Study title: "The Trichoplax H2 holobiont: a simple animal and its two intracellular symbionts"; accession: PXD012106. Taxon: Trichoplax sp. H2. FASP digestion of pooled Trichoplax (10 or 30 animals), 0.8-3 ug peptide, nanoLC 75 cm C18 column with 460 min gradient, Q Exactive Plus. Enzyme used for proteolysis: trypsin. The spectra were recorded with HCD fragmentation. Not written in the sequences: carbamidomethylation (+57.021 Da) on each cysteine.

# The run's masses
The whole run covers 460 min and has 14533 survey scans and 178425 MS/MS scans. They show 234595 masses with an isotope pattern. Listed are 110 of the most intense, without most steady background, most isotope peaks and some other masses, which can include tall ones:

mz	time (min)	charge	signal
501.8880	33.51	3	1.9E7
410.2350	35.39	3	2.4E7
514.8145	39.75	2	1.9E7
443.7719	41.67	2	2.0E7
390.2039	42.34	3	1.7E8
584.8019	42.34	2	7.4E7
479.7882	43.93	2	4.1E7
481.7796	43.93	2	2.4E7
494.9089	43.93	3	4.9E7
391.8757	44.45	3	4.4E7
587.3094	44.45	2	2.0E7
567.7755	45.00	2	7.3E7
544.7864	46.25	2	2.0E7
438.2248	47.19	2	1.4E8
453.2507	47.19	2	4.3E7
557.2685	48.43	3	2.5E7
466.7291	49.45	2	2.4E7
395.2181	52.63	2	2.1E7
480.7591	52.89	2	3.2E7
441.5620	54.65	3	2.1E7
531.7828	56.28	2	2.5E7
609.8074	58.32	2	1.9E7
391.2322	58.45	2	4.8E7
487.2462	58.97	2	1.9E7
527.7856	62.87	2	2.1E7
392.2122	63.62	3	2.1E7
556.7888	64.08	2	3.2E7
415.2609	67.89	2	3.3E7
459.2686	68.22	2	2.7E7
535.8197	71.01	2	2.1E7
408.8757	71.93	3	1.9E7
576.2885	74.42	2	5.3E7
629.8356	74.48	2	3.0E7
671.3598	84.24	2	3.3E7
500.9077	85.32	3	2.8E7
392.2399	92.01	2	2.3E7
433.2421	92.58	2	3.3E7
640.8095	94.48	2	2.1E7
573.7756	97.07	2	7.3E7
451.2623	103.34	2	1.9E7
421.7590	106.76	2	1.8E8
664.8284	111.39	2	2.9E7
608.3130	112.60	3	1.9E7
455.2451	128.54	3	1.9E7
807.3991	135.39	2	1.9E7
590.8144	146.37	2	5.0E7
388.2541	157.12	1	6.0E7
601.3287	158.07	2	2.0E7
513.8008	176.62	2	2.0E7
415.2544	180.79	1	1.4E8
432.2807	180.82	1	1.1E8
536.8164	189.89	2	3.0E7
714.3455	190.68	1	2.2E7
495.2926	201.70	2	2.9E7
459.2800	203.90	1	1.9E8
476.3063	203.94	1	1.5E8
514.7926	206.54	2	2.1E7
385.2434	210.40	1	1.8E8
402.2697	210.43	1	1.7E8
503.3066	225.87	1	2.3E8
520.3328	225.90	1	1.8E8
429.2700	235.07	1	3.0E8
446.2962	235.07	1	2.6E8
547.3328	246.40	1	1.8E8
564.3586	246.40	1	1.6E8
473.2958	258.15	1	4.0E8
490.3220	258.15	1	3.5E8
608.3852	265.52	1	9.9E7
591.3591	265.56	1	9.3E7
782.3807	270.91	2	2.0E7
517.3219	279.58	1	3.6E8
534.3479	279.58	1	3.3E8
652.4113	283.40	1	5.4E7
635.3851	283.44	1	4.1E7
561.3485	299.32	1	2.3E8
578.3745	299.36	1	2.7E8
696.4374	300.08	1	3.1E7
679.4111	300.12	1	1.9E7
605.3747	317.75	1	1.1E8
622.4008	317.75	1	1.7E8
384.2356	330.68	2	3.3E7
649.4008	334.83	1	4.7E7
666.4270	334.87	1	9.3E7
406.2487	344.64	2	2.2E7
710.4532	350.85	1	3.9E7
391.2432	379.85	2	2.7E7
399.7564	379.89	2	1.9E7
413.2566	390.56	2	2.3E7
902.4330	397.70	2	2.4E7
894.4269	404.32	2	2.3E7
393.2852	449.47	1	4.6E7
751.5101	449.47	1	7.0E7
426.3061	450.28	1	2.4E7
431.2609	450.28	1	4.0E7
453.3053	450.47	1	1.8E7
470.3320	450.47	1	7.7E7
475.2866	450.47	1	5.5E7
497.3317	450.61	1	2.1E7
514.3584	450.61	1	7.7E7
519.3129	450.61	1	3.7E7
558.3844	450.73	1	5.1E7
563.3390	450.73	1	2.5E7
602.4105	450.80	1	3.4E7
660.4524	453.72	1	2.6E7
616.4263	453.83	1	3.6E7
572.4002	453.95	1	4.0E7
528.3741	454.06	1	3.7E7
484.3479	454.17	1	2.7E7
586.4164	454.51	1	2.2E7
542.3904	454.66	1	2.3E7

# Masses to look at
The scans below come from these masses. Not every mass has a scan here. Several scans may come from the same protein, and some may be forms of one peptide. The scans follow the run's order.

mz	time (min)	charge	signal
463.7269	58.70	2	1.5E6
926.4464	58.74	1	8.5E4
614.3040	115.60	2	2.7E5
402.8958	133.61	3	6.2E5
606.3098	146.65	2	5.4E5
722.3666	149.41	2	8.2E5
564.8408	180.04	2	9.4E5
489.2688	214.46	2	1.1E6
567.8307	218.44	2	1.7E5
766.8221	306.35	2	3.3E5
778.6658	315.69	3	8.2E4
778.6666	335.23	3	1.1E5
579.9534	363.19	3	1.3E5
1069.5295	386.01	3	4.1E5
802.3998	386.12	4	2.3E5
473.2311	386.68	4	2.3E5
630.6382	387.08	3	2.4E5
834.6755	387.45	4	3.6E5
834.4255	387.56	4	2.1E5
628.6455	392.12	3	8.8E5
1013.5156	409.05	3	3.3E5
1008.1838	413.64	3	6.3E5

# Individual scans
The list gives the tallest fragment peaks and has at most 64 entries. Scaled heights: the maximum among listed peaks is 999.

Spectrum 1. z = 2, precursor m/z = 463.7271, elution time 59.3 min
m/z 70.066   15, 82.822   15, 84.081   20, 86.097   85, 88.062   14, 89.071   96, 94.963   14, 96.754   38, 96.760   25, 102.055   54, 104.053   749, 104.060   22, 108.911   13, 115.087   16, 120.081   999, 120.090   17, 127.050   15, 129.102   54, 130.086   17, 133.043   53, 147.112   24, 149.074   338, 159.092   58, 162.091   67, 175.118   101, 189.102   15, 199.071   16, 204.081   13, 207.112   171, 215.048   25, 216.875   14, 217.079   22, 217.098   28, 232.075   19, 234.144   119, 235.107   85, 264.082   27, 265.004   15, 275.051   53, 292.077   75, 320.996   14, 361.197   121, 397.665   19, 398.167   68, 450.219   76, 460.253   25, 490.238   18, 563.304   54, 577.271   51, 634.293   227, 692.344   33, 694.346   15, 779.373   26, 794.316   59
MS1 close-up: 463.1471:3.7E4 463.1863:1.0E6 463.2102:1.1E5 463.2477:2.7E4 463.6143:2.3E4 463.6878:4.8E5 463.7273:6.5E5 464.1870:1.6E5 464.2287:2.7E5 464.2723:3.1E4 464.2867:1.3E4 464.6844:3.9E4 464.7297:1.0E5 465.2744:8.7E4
Peptide candidates:
* FSELSESK (confidence 99%)
Protein: T-complex protein 1 subunit epsilon (TRIADDRAFT_37252, B3RQ14, Trichoplax adhaerens)
Peak assignments: imm. F (120.081), a2 (207.112), y2 (234.144), b2 (235.107), imm. L/I (86.097), y4 (450.219), y1-H2O (129.102), imm. E (102.055), y5 (563.304), y6 (692.344), b2-H2O (217.098), y7 (779.373), y1 (147.112), imm. K-NH3 (84.081), y1-NH3 (130.086)

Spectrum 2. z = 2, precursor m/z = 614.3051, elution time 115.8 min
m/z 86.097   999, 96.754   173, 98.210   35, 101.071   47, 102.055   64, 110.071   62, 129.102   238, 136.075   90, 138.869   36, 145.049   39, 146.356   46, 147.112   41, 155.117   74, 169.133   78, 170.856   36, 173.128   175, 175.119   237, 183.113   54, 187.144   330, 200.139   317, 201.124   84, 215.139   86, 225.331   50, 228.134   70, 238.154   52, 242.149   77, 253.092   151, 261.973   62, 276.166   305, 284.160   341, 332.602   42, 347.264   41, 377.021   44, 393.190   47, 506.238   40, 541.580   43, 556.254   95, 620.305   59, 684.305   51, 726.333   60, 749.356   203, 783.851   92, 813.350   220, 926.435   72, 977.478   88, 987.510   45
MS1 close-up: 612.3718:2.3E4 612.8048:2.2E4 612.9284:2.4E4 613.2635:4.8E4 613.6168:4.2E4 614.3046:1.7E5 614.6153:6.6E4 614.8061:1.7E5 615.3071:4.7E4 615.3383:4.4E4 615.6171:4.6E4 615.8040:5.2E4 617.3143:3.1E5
Peptide candidates:
* ISTIEQYAM(+15.99)R (confidence 99%)
Protein: T-complex protein 1 subunit epsilon (TRIADDRAFT_37252, B3RQ14, Trichoplax adhaerens)
Peak assignments: imm. L/I (86.097), b3-H2O (284.160), internal-TI-CO (187.144), y1 (175.119), y6 (813.350), y6-CH4SO (749.356), a2 (173.128), y4 (556.254), imm. Y (136.075), internal-TI (215.139), b2 (201.124), y7 (926.435), imm. E (102.055), b2-H2O (183.113), y5 (684.305), y3 (393.190), imm. Q (101.071)

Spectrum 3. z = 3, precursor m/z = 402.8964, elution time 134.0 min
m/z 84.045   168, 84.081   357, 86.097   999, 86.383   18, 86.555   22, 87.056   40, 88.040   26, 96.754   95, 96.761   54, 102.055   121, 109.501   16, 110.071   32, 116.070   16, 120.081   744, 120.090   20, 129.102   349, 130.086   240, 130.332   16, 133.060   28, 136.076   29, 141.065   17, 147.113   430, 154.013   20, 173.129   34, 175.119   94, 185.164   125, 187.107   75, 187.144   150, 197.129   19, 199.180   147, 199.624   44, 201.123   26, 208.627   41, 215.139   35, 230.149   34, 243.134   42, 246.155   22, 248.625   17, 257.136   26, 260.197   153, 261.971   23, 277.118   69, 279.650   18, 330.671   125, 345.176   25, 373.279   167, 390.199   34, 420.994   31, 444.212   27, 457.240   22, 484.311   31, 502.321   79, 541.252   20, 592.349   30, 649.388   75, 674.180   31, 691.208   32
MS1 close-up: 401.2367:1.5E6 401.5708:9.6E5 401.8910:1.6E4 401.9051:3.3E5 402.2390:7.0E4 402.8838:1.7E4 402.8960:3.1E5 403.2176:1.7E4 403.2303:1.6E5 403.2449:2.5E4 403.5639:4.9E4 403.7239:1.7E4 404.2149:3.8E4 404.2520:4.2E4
Peptide candidates:
* TKDVNFELIK (confidence 99%)
Protein: T-complex protein 1 subunit epsilon (TRIADDRAFT_37252, B3RQ14, Trichoplax adhaerens)
Peak assignments: imm. L/I (86.097), imm. F (120.081), y1 (147.113), imm. K-NH3 (84.081), y1-H2O (129.102), y1-NH3 (130.086), imm. E-H2O (84.045), y3 (373.279), y2 (260.197), y3++ (187.144), imm. E (102.055), y4 (502.321), y5 (649.388), internal-FE (277.118), internal-EL (243.134), imm. N (87.056), internal-EL-CO (215.139), internal-FEL (390.199), b2 (230.149), y4-H2O (484.311), imm. D (88.040), b3 (345.176), internal-KDVN (457.240), b5-NH3 (541.252), b5++ (279.650)

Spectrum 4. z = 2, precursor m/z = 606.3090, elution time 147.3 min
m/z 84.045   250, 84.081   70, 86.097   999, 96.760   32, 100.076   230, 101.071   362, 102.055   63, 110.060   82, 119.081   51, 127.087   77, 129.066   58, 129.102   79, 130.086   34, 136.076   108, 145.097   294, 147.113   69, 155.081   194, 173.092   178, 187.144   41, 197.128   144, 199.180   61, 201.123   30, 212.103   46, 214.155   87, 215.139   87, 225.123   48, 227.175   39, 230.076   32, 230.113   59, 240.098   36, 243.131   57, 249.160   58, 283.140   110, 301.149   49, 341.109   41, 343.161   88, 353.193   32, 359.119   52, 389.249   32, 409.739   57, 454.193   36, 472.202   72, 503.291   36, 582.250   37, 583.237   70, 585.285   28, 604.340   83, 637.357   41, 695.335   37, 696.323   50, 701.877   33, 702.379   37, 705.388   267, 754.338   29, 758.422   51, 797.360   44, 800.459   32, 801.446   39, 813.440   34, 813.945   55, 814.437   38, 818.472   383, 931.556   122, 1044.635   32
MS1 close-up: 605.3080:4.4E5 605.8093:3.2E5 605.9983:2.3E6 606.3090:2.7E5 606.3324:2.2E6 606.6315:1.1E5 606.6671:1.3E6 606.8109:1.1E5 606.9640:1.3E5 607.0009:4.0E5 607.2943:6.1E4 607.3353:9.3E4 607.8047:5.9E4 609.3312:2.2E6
Peptide candidates:
* ISTIEQYAMR (confidence 50%)
Protein: T-complex protein 1 subunit epsilon (TRIADDRAFT_37252, B3RQ14, Trichoplax adhaerens), if the peptide is right
Peak assignments: imm. L/I (86.097), imm. Q (101.071), imm. E-H2O (84.045), imm. Y (136.076), imm. E (102.055), y6 (797.360), b2 (201.123)
Looks chimeric with: ATQLENDLILTTNNKK (3+), giving y1 (147.113), b2 (173.092), b3 (301.149), y3 (389.249), y4 (503.291), y5 (604.340), y6 (705.388), y7 (818.472), y8 (931.556), y9 (1044.635)

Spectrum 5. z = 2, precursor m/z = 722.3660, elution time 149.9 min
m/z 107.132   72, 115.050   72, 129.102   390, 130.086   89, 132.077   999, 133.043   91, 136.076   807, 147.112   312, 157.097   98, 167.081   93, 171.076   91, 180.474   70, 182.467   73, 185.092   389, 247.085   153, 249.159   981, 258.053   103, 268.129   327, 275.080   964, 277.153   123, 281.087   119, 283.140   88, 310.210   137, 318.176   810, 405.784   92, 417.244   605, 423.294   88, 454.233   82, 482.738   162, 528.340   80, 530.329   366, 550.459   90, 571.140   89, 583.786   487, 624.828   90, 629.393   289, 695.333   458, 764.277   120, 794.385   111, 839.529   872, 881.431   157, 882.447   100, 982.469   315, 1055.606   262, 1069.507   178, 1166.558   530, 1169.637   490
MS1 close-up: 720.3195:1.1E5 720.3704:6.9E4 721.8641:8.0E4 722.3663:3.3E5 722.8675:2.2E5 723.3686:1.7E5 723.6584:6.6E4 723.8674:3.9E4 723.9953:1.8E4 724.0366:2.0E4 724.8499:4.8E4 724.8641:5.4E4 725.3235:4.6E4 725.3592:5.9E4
Peptide candidates:
* NCNDTPIVIVGNK (confidence 99%)
Protein: small monomeric GTPase (TRIADDRAFT_30838, B3S851, Trichoplax adhaerens)
Peak assignments: b2 (275.080), y8 (839.529), y3 (318.176), y4 (417.244), b11-NH3 (1166.558), y11 (1169.637), y1-H2O (129.102), y5 (530.329), y1 (147.112), y6 (629.393), y10 (1055.606), a2 (247.085), internal-PIV (310.210), b2-NH3 (258.053), internal-VG (157.097), imm. C(cam) (133.043), y1-NH3 (130.086), internal-PIVI (423.294)

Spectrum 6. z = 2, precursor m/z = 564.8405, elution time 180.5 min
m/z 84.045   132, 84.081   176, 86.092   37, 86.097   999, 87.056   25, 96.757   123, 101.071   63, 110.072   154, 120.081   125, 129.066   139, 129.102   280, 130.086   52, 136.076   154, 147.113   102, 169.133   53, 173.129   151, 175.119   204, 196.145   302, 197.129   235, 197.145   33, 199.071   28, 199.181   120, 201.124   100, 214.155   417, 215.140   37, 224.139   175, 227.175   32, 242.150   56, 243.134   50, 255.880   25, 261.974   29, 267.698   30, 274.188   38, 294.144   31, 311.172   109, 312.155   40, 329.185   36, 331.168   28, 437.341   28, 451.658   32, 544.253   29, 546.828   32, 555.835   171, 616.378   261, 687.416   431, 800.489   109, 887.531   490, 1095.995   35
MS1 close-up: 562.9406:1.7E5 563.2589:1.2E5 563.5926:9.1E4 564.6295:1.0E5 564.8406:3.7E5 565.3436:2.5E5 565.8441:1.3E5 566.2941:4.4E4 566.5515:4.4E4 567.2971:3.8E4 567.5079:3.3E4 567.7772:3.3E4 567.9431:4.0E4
Peptide candidates:
* QISLATQLVR (confidence 99%)
Protein: T-complex protein 1 subunit epsilon (TRIADDRAFT_37252, B3RQ14, Trichoplax adhaerens)
Peak assignments: imm. L/I (86.097), y8 (887.531), y6 (687.416), a2 (214.155), y5 (616.378), y1 (175.119), b2-H2O (224.139), precursor-H2O++ (555.835), internal-IS-CO (173.129), imm. Q-NH3 (84.045), b3-H2O (311.172), internal-IS (201.124), a1 (101.071), b2 (242.150), b3-NH3 (312.155), y2 (274.188), b3 (329.185)

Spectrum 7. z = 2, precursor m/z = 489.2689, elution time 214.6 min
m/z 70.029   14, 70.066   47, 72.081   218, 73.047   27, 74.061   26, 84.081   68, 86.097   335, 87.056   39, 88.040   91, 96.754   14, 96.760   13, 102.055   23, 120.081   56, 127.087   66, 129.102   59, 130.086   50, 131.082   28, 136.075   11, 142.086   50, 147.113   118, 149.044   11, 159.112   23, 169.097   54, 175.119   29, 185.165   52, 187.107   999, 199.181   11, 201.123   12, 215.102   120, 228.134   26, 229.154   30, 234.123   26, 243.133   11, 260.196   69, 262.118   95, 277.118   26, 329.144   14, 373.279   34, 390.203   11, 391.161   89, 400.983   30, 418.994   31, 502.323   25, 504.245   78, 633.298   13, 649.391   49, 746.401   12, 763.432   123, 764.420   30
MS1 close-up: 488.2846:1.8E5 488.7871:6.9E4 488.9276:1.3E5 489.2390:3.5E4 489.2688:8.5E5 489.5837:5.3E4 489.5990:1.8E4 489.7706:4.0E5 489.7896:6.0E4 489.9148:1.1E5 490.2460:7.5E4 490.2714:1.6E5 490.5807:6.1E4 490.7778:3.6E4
Against scan 3, this peptide measures about 229.14 Da lighter. Recurring here: scan 3's y1, y2, y3, y4 and y5.
Peptide candidates:
* DVNFELIK (confidence 99%)
Protein: T-complex protein 1 subunit epsilon (TRIADDRAFT_37252, B3RQ14, Trichoplax adhaerens)
Peak assignments: a2 (187.107), imm. L/I (86.097), imm. V (72.081), y6 (763.432), b2 (215.102), y1 (147.113), internal-NF (262.118), a1 (88.040), internal-NFE (391.161), internal-NFEL (504.245), y2 (260.196), imm. K-NH3 (84.081), y1-H2O (129.102), imm. F (120.081), y1-NH3 (130.086), y5 (649.391), imm. N (87.056), y3 (373.279), internal-NF-CO (234.123), internal-FE (277.118), y4 (502.323), imm. E (102.055), b3 (329.144), y6-NH3 (746.401), internal-EL (243.133), internal-FEL (390.203)

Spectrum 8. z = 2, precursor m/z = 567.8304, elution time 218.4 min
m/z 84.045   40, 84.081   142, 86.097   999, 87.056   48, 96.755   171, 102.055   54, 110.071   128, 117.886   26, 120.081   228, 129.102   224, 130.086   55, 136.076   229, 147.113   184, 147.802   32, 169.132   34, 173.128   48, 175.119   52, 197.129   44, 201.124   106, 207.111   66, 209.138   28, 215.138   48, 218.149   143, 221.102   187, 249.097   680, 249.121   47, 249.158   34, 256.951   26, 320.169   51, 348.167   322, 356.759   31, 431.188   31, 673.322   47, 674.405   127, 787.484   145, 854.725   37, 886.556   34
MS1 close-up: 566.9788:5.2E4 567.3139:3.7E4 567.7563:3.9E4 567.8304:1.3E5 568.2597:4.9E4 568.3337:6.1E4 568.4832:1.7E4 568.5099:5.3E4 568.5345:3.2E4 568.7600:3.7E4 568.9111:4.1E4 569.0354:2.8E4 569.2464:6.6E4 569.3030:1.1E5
Peptide candidates:
* (-17.03)-QHVIETLLAK (confidence 99%)
Protein: T-complex protein 1 subunit epsilon (TRIADDRAFT_37252, B3RQ14, Trichoplax adhaerens)
Peak assignments: imm. L/I (86.097), b2 (249.097), b3 (348.167), y1-H2O (129.102), a2 (221.102), y1 (147.113), y7 (787.484), y2 (218.149), imm. K-NH3 (84.081), imm. H (110.071), y6 (674.405), y2-NH3 (201.124), y1-NH3 (130.086), imm. E (102.055), a3 (320.169), internal-TL (215.138), b6-H2O (673.322), internal-TL-H2O (197.129), a1 (84.045), y8 (886.556)

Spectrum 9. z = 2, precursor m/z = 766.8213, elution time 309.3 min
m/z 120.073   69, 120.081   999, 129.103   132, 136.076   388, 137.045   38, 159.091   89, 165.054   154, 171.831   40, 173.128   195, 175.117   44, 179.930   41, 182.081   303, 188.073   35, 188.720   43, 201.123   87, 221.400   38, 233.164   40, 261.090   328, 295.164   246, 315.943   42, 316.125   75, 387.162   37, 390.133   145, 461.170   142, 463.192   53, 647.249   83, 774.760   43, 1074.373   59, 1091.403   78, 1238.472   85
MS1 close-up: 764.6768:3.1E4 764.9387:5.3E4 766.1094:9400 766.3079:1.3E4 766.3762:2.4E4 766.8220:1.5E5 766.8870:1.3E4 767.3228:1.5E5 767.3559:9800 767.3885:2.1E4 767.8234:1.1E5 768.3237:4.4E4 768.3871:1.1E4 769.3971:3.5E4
Peptide candidates: not identified

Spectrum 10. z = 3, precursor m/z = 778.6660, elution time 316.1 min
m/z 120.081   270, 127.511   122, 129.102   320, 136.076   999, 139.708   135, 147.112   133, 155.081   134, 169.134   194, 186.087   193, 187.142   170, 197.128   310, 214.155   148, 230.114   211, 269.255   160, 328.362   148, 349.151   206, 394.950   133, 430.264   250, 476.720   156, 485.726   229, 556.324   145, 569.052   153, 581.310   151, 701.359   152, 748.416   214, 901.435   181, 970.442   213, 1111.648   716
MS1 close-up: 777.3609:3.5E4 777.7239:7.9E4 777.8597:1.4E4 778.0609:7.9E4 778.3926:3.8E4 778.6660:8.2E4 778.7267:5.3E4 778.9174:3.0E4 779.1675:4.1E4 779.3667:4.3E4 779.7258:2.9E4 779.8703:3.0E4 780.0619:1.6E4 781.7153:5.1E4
Peptide candidates:
* KHEEFEKM(+15.99)CETMYNNAEK (confidence 45%)
* KHEEFEKMCETM(+15.99)YNNAEK (confidence 15%)
These differ only in where the modification sits.
Protein: non-specific serine/threonine protein kinase (TRIADDRAFT_54394, B3RRW8, Trichoplax adhaerens), if the peptide is right
Peak assignments (first sequence): imm. Y (136.076), y1-H2O (129.102), imm. F (120.081), y8++ (485.726), y8 (970.442), y8-H2O++ (476.720), y1 (147.112)

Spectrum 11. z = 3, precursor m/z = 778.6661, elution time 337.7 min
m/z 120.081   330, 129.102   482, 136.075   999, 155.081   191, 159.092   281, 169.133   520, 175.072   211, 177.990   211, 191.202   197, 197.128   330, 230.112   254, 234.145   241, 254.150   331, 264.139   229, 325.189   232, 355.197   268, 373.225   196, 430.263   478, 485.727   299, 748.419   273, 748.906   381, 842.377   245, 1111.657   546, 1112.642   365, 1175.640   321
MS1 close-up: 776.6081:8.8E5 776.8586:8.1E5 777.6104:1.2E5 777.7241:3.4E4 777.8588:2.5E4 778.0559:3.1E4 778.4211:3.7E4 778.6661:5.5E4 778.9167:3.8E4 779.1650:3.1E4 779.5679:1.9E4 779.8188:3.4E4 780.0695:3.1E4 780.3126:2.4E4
Peptide candidates:
* KHEEFEKMCETM(+15.99)YNNAEK (confidence 40%)
* KHEEFEKM(+15.99)CETMYNNAEK (confidence 20%)
These differ only in where the modification sits.
Protein: non-specific serine/threonine protein kinase (TRIADDRAFT_54394, B3RRW8, Trichoplax adhaerens), if the peptide is right
Peak assignments (first sequence): imm. Y (136.075), y1-H2O (129.102), imm. F (120.081)

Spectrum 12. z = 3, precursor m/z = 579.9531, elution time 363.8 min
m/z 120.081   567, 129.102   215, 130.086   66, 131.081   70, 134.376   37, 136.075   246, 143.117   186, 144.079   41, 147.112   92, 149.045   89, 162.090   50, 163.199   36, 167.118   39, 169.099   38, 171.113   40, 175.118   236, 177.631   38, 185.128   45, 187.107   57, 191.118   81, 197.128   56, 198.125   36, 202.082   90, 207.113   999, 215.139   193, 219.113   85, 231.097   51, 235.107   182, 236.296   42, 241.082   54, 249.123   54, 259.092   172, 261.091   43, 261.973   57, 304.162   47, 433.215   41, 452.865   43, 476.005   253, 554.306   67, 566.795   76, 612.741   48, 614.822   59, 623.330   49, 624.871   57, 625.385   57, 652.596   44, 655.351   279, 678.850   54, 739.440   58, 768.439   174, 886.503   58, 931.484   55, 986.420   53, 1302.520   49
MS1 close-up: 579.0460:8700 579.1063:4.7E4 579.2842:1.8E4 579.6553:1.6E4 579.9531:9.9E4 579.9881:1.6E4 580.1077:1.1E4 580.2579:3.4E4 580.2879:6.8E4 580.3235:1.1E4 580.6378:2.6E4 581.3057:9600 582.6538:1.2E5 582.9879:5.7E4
Peptide candidates:
* SFEEISNYITHIER (confidence 99%)
Protein: small monomeric GTPase (TRIADDRAFT_30838, B3S851, Trichoplax adhaerens)
Peak assignments: a2 (207.113), imm. F (120.081), y5 (655.351), imm. Y (136.075), y1 (175.118), internal-IT (215.139), b2 (235.107), y6 (768.439), internal-EE (259.092), internal-SN (202.082), y9++ (566.795), y4 (554.306), y10-NH3++ (614.822), internal-IT-H2O (197.128), y7 (931.484), internal-EE-H2O (241.082), y11-H2O++ (678.850), internal-EE-CO (231.097), y10++ (623.330), y2 (304.162)

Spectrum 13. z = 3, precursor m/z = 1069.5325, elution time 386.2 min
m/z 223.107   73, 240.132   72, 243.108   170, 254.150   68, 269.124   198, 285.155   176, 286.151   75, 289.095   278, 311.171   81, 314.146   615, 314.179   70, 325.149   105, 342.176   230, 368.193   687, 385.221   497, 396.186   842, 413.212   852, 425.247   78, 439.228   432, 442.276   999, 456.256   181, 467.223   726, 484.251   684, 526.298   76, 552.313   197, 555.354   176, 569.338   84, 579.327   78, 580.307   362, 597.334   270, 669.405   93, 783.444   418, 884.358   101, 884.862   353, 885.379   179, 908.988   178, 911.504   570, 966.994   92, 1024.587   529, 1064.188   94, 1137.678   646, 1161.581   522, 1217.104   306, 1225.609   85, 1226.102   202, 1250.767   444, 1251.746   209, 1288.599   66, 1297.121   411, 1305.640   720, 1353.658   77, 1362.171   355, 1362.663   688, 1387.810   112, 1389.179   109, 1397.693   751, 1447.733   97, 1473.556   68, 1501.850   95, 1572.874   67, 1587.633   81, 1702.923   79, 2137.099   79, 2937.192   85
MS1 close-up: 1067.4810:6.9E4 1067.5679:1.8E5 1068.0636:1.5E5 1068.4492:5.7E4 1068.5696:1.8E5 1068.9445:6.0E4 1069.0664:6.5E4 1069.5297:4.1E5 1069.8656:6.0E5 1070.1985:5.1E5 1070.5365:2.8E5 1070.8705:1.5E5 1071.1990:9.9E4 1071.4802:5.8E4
Peptide candidates:
* AGANVAICQWGFDDEANHLLLQNNLPAVR (confidence 99%)
Protein: T-complex protein 1 subunit epsilon (TRIADDRAFT_37252, B3RQ14, Trichoplax adhaerens)
Peak assignments: y4 (442.276), b5 (413.212), b5-NH3 (396.186), y24++ (1397.693), b6-NH3 (467.223), y22++ (1305.640), y23++ isotope (1362.663), b6 (484.251), y10 (1137.678), b4 (314.146), y8 (911.504), y9 (1024.587), y20++ (1161.581), a5 (385.221), y11 (1250.767), internal-NNLP (439.228), y7 (783.444), y22-NH3++ (1297.121), b7-NH3 (580.307), y23++ (1362.171), y21-NH3++ (1217.104), internal-CQ (289.095), b7 (597.334), internal-NNL (342.176), y21++ isotope (1226.102), y8++ (456.256), y16++ (908.988), internal-ANV (285.155), y5 (555.354), internal-QN (243.108), y12 (1387.810), y24-NH3++ (1389.179), y13 (1501.850), y6 (669.405), y21++ (1225.609), y10++ (569.338), b7-H2O (579.327), y4-NH3 (425.247), y23-NH3++ (1353.658), a4 (286.151), y14 (1572.874)

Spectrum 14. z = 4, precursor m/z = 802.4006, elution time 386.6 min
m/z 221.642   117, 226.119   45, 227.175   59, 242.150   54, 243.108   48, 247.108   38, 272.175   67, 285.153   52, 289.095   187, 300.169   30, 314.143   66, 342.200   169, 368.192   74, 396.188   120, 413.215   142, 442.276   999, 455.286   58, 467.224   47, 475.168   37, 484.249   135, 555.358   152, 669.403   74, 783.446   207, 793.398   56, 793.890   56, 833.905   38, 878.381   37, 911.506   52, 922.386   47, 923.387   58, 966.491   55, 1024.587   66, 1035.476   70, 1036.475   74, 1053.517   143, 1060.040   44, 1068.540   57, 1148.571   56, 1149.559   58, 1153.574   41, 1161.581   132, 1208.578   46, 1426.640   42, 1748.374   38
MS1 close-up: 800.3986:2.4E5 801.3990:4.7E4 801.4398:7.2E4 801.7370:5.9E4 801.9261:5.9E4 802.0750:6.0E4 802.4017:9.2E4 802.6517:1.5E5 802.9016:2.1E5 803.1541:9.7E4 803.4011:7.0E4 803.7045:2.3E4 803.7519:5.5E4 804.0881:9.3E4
Same neutral mass as scan 13, at another charge and at about the same time. Shared peaks include that scan's b6, y4, y5, y6, y7, y8, y9 and y20++.
Peptide candidates:
* AGANVAICQWGFDDEANHLLLQNNLPAVR (confidence 90%)
Protein: T-complex protein 1 subunit epsilon (TRIADDRAFT_37252, B3RQ14, Trichoplax adhaerens)
Peak assignments: y4 (442.276), y7 (783.446), internal-CQ (289.095), y5 (555.358), b5 (413.215), b6 (484.249), y20++ (1161.581), b5-NH3 (396.188), y4++ (221.642), y6 (669.403), y9 (1024.587), b4 (314.143), internal-LL (227.175), y19++ (1068.540), y17++ (966.491), internal-LQ (242.150), y8 (911.506), internal-ANV (285.153), internal-QN (243.108), b6-NH3 (467.224), y19-NH3++ (1060.040)

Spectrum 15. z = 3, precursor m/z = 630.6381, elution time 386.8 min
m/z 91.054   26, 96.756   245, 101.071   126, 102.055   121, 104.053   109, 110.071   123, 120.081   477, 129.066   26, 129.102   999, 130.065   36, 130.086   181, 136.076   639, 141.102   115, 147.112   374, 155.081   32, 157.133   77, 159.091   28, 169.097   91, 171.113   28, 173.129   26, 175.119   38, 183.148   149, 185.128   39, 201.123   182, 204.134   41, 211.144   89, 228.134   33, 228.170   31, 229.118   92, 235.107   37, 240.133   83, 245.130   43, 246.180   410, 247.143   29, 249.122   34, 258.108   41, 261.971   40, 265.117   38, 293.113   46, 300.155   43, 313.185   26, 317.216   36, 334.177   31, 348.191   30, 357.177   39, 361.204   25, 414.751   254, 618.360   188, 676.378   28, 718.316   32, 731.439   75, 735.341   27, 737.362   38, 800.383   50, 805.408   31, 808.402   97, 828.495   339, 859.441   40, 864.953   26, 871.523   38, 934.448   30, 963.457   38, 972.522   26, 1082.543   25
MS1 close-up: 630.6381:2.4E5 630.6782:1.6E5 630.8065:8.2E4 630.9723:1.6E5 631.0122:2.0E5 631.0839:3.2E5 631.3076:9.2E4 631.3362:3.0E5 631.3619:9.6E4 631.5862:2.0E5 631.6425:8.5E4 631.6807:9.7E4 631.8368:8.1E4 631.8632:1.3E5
Peptide candidates:
* KYEMEKFEEMIADVK (confidence 99%)
Protein: T-complex protein 1 subunit epsilon (TRIADDRAFT_37252, B3RQ14, Trichoplax adhaerens)
Peak assignments: y1-H2O (129.102), imm. Y (136.076), imm. F (120.081), y2 (246.180), y1 (147.112), y1-NH3 (130.086), imm. E (102.055), imm. M (104.053), internal-IAD (300.155), y2-H2O (228.170), y7 (805.408), y8 (934.448), y6 (676.378), y12++ (735.341), y3 (361.204)
Looks chimeric with: DIQKWEYVPLGPFLGK (3+), giving y2 (204.134), b2 (229.118), y3 (317.216), b3 (357.177), y6 (618.360), y7 (731.439), y8 (828.495), b7 (963.457)

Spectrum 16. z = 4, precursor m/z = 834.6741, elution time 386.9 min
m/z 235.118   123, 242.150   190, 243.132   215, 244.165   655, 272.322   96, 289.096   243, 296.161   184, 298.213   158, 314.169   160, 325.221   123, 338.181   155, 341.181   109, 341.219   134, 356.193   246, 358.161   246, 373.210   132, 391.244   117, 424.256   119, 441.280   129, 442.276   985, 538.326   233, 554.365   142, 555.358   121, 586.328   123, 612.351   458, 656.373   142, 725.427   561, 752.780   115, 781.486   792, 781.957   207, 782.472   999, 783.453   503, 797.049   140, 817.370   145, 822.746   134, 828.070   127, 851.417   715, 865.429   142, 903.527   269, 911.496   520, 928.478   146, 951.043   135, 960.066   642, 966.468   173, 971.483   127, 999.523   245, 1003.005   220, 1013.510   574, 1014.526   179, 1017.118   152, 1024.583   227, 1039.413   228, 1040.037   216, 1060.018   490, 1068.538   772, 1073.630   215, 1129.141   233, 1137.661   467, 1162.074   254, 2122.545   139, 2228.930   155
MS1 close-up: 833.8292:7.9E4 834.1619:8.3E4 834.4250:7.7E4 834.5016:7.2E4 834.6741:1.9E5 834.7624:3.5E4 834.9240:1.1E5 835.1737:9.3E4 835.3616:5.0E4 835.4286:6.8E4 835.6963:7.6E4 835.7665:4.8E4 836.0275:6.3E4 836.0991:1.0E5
Peptide candidates:
* KAGANVAICQWGFDDEANHLLLQNNLPAVR picked at isotope +1 (confidence 90%)
Protein: T-complex protein 1 subunit epsilon (TRIADDRAFT_37252, B3RQ14, Trichoplax adhaerens)
Peak assignments: y4 (442.276), y19++ (1068.538), b23+++ (851.417), b10 (1013.510), b8 (725.427), y8 (911.496), y7 (783.453), y19-NH3++ (1060.018), y10 (1137.661), b7 (612.351), internal-LQN (356.193), internal-CQ (289.096), y5-NH3 (538.326), y9 (1024.583), y18++ (1040.037), internal-LQ (242.150), b15++ (817.370), y5 (555.358)

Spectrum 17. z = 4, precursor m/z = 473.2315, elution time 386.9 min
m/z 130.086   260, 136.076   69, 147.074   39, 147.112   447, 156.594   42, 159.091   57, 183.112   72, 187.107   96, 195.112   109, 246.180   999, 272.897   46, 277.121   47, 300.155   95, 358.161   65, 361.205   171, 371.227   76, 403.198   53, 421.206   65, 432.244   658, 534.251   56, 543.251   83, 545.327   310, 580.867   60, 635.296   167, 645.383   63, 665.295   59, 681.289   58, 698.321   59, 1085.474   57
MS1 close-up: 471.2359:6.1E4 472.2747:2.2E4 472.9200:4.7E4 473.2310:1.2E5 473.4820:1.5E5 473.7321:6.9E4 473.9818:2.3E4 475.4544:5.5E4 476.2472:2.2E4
Same neutral mass as scan 15, at another charge and at about the same time. The peaks in common include that scan's y1, y2 and y3.
Peptide candidates:
* KYEMEKFEEMIADVK (confidence 99%)
Protein: T-complex protein 1 subunit epsilon (TRIADDRAFT_37252, B3RQ14, Trichoplax adhaerens)
Peak assignments: y2 (246.180), y4 (432.244), y1 (147.112), y5 (545.327), y1-NH3 (130.086), y3 (361.205), internal-IAD (300.155), b8++ (543.251), imm. Y (136.076), b3 (421.206), b5 (681.289), internal-EKFE (534.251), b3-H2O (403.198)

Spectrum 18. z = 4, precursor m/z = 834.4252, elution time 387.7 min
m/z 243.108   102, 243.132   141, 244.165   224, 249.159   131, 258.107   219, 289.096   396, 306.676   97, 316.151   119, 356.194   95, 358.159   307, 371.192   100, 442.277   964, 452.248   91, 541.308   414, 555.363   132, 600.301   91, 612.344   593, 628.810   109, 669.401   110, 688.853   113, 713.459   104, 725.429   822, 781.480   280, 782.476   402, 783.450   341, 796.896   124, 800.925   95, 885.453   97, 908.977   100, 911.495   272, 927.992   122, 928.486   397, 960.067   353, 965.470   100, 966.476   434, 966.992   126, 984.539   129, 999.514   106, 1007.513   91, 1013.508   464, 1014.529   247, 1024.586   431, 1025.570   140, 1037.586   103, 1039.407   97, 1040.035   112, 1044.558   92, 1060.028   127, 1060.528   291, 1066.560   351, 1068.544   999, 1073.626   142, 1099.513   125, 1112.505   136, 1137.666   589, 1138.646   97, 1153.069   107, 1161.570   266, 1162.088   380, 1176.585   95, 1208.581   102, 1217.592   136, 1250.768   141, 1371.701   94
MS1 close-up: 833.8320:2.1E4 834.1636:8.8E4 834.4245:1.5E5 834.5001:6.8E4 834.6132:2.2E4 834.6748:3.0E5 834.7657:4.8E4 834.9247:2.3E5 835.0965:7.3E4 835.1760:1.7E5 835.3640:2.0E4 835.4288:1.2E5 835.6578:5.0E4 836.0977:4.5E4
Against scan 13, the neutral mass is about 128.10 Da heavier. Recurring here: scan 13's y6, y7, y8, y9, y10, y11, y16++ and y20++. Moved by the same mass: that scan's b5 to 541.308 (b6 here), b6 to 612.344 (b7 here), b7 to 725.429 (b8 here).
Peptide candidates:
* KAGANVAICQWGFDDEANHLLLQNNLPAVR (confidence 99%)
Protein: T-complex protein 1 subunit epsilon (TRIADDRAFT_37252, B3RQ14, Trichoplax adhaerens)
Peak assignments: y19++ (1068.544), y4 (442.277), b8 (725.429), b7 (612.344), y10 (1137.666), b10 (1013.508), y9 (1024.586), b6 (541.308), internal-CQ (289.096), y7 (783.450), y19-NH3++ isotope (1060.528), y8 (911.495), y20++ (1161.570), y11 (1250.768), y5 (555.363), y19-NH3++ (1060.028), b20++ (1099.513), y18++ (1040.035), y6 (669.401), b12++ (628.810), y20-NH3++ (1153.069), internal-QN (243.108), y16++ (908.977), b9 (885.453), b7++ (306.676), internal-LQN (356.194), b11++ (600.301)

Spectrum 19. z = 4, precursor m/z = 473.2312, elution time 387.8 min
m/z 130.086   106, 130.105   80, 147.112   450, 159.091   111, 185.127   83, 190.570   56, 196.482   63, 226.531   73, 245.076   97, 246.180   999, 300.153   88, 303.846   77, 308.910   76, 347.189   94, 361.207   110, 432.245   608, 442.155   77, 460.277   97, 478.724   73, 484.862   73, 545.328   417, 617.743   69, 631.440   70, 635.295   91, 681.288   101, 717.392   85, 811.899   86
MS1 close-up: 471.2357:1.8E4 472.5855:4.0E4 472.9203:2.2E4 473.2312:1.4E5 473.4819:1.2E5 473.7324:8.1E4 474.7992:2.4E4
The same precursor as scan 17. Recurring here: that scan's b5, y1, y2, y3, y4 and y5.
Peptide candidates:
* KYEMEKFEEMIADVK (confidence 99%)
Protein: T-complex protein 1 subunit epsilon (TRIADDRAFT_37252, B3RQ14, Trichoplax adhaerens)
Peak assignments: y2 (246.180), y4 (432.245), y1 (147.112), y5 (545.328), y3 (361.207), y1-NH3 (130.086), b5 (681.288), internal-IAD (300.153), internal-IA (185.127), b7++ (478.724)

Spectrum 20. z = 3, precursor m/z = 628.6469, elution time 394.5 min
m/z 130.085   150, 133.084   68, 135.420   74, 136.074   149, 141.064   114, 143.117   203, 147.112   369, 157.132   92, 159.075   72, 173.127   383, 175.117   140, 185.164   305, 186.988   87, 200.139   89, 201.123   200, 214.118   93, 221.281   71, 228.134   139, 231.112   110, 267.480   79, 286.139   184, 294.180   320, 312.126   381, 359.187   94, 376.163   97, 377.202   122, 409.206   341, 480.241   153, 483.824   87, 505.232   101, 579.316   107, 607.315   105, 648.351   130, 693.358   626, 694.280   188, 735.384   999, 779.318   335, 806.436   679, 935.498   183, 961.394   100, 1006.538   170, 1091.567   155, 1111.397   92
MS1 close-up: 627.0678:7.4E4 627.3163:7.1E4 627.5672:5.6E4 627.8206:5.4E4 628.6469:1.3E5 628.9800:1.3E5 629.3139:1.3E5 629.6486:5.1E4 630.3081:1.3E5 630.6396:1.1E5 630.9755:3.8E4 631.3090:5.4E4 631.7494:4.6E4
Peptide candidates:
* QFAEM(+15.99)AVDAVLNVADFK (confidence 99%)
Protein: T-complex protein 1 subunit epsilon (TRIADDRAFT_37252, B3RQ14, Trichoplax adhaerens)
Peak assignments: y7 (806.436), y6 (693.358), y1 (147.112), y3 (409.206), y2 (294.180), b6 (694.280), internal-AVD (286.139), y10 (1091.567), y4 (480.241), y1-NH3 (130.085), y5 (579.316), b9-H2O (961.394)

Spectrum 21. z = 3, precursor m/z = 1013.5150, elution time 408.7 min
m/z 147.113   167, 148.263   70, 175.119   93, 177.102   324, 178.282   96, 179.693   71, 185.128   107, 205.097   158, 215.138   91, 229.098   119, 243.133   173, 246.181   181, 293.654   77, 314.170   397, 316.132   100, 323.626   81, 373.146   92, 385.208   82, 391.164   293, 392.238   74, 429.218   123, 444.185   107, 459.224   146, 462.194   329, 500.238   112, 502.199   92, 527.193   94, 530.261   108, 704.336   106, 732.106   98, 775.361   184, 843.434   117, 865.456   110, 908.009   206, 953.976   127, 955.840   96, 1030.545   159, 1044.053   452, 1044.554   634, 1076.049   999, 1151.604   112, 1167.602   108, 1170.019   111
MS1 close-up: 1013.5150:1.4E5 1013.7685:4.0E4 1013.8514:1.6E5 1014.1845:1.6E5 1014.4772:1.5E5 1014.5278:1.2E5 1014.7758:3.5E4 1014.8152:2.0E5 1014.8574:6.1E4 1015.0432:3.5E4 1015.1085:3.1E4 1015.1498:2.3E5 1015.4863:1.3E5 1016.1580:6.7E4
Peptide candidates:
* GFADALEAIPMALAENSGLHPIM(+15.99)NLAEVK (confidence 85%)
Protein: T-complex protein 1 subunit epsilon (TRIADDRAFT_37252, B3RQ14, Trichoplax adhaerens)
Peak assignments: y20++ (1076.049), y20-CH4SO++ isotope (1044.554), y20-CH4SO++ (1044.053), internal-ALE (314.170), b5 (462.194), a2 (177.102), b4 (391.164), b8 (775.361), y2 (246.181), internal-LE (243.133), y1 (147.113), y9 (1030.545), b2 (205.097), y10 (1167.602), internal-AL (185.128), b5-H2O (444.185), b7 (704.336), b4-H2O (373.146), internal-LE-CO (215.138), internal-ALEA (385.208)

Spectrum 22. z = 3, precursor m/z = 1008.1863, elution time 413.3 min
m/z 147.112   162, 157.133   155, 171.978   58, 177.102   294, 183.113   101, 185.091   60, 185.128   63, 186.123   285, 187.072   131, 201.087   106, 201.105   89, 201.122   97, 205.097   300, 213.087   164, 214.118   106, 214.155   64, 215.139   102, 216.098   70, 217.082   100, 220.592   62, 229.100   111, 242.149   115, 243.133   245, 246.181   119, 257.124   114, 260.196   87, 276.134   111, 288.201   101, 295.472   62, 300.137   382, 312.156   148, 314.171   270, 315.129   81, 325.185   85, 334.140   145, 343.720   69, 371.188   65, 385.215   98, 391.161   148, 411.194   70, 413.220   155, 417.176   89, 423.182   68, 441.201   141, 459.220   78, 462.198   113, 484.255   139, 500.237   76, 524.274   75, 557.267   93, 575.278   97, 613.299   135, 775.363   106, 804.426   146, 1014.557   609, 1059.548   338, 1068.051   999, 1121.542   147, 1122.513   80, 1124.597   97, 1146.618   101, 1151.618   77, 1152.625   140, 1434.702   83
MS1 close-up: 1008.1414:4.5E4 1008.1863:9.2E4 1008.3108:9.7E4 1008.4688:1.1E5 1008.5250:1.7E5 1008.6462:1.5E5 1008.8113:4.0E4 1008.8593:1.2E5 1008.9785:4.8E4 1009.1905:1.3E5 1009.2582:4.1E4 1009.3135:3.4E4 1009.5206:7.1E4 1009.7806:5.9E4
Against scan 21, this peptide measures about 15.99 Da lighter. Recurring here: scan 21's b2, b4, b5, b8, y1 and y2. Shifted by that mass, divided by the ion's charge: scan 21's y9 to 1014.557, y10 to 1151.618, y20++ to 1068.051.
Peptide candidates:
* GFADALEAIPMALAENSGLHPIMNLAEVK (confidence 90%)
Protein: T-complex protein 1 subunit epsilon (TRIADDRAFT_37252, B3RQ14, Trichoplax adhaerens)
Peak assignments: y20++ (1068.051), y9 (1014.557), internal-PMA (300.137), b2 (205.097), a2 (177.102), internal-ALE (314.171), internal-LE (243.133), y1 (147.112), internal-AL-CO (157.133), internal-AIPM (413.220), b4 (391.161), y7 (804.426), internal-FAD (334.140), internal-PMALA (484.255), internal-PMALAE (613.299), internal-AD (187.072), y2 (246.181), b5 (462.198), b3 (276.134), internal-PM (229.100), internal-EA (201.087), b8 (775.363), internal-LE-CO (215.139), y21++ (1124.597), b6 (575.278), b6-H2O (557.267), internal-PM-CO (201.105), internal-AEN (315.129), y10 (1151.618), internal-AL (185.128)

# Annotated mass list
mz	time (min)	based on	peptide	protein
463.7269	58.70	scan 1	FSELSESK	T-complex protein 1 subunit epsilon (B3RQ14)
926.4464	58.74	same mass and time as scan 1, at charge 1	FSELSESK	T-complex protein 1 subunit epsilon (B3RQ14)
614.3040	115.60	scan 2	ISTIEQYAM(+15.99)R	T-complex protein 1 subunit epsilon (B3RQ14)
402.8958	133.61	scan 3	TKDVNFELIK	T-complex protein 1 subunit epsilon (B3RQ14)
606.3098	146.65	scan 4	ISTIEQYAMR (only a guess)	T-complex protein 1 subunit epsilon (B3RQ14), if the peptide is right
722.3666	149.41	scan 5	NCNDTPIVIVGNK	small monomeric GTPase (B3S851)
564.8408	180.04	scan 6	QISLATQLVR	T-complex protein 1 subunit epsilon (B3RQ14)
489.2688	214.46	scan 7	DVNFELIK	T-complex protein 1 subunit epsilon (B3RQ14)
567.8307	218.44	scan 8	(-17.03)-QHVIETLLAK	T-complex protein 1 subunit epsilon (B3RQ14)
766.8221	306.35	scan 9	unassigned	-
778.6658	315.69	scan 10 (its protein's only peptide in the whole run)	KHEEFEKM(+15.99)CETMYNNAEK (only a guess)	non-specific serine/threonine protein kinase (B3RRW8), if the peptide is right (rests on one peptide)
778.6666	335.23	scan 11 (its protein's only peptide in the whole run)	KHEEFEKMCETM(+15.99)YNNAEK (only a guess)	non-specific serine/threonine protein kinase (B3RRW8), if the peptide is right (rests on one peptide)
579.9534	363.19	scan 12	SFEEISNYITHIER	small monomeric GTPase (B3S851)
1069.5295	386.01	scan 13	AGANVAICQWGFDDEANHLLLQNNLPAVR	T-complex protein 1 subunit epsilon (B3RQ14)
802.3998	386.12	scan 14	AGANVAICQWGFDDEANHLLLQNNLPAVR	T-complex protein 1 subunit epsilon (B3RQ14)
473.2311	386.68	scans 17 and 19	KYEMEKFEEMIADVK	T-complex protein 1 subunit epsilon (B3RQ14)
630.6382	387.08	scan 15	KYEMEKFEEMIADVK	T-complex protein 1 subunit epsilon (B3RQ14)
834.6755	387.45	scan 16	KAGANVAICQWGFDDEANHLLLQNNLPAVR picked at isotope +1	T-complex protein 1 subunit epsilon (B3RQ14)
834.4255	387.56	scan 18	KAGANVAICQWGFDDEANHLLLQNNLPAVR	T-complex protein 1 subunit epsilon (B3RQ14)
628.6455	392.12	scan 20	QFAEM(+15.99)AVDAVLNVADFK	T-complex protein 1 subunit epsilon (B3RQ14)
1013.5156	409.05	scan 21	GFADALEAIPMALAENSGLHPIM(+15.99)NLAEVK	T-complex protein 1 subunit epsilon (B3RQ14)
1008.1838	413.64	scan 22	GFADALEAIPMALAENSGLHPIMNLAEVK	T-complex protein 1 subunit epsilon (B3RQ14)

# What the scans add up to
- Scans 1, 2, 3, 6, 7, 8, 13, 14, 15, 16, 17, 18, 19, 20, 21 and 22: 11 peptides of T-complex protein 1 subunit epsilon (TRIADDRAFT_37252, B3RQ14, Trichoplax adhaerens). These scans cover residues 185-211, 280-324, 346-353, 441-479, 505-514 and 517-526 of its 542 residues. Scan 4 may belong here too.
- Scans 5 and 12: 2 peptides of small monomeric GTPase (TRIADDRAFT_30838, B3S851, Trichoplax adhaerens). These scans cover residues 100-113 and 116-128 of its 207 residues.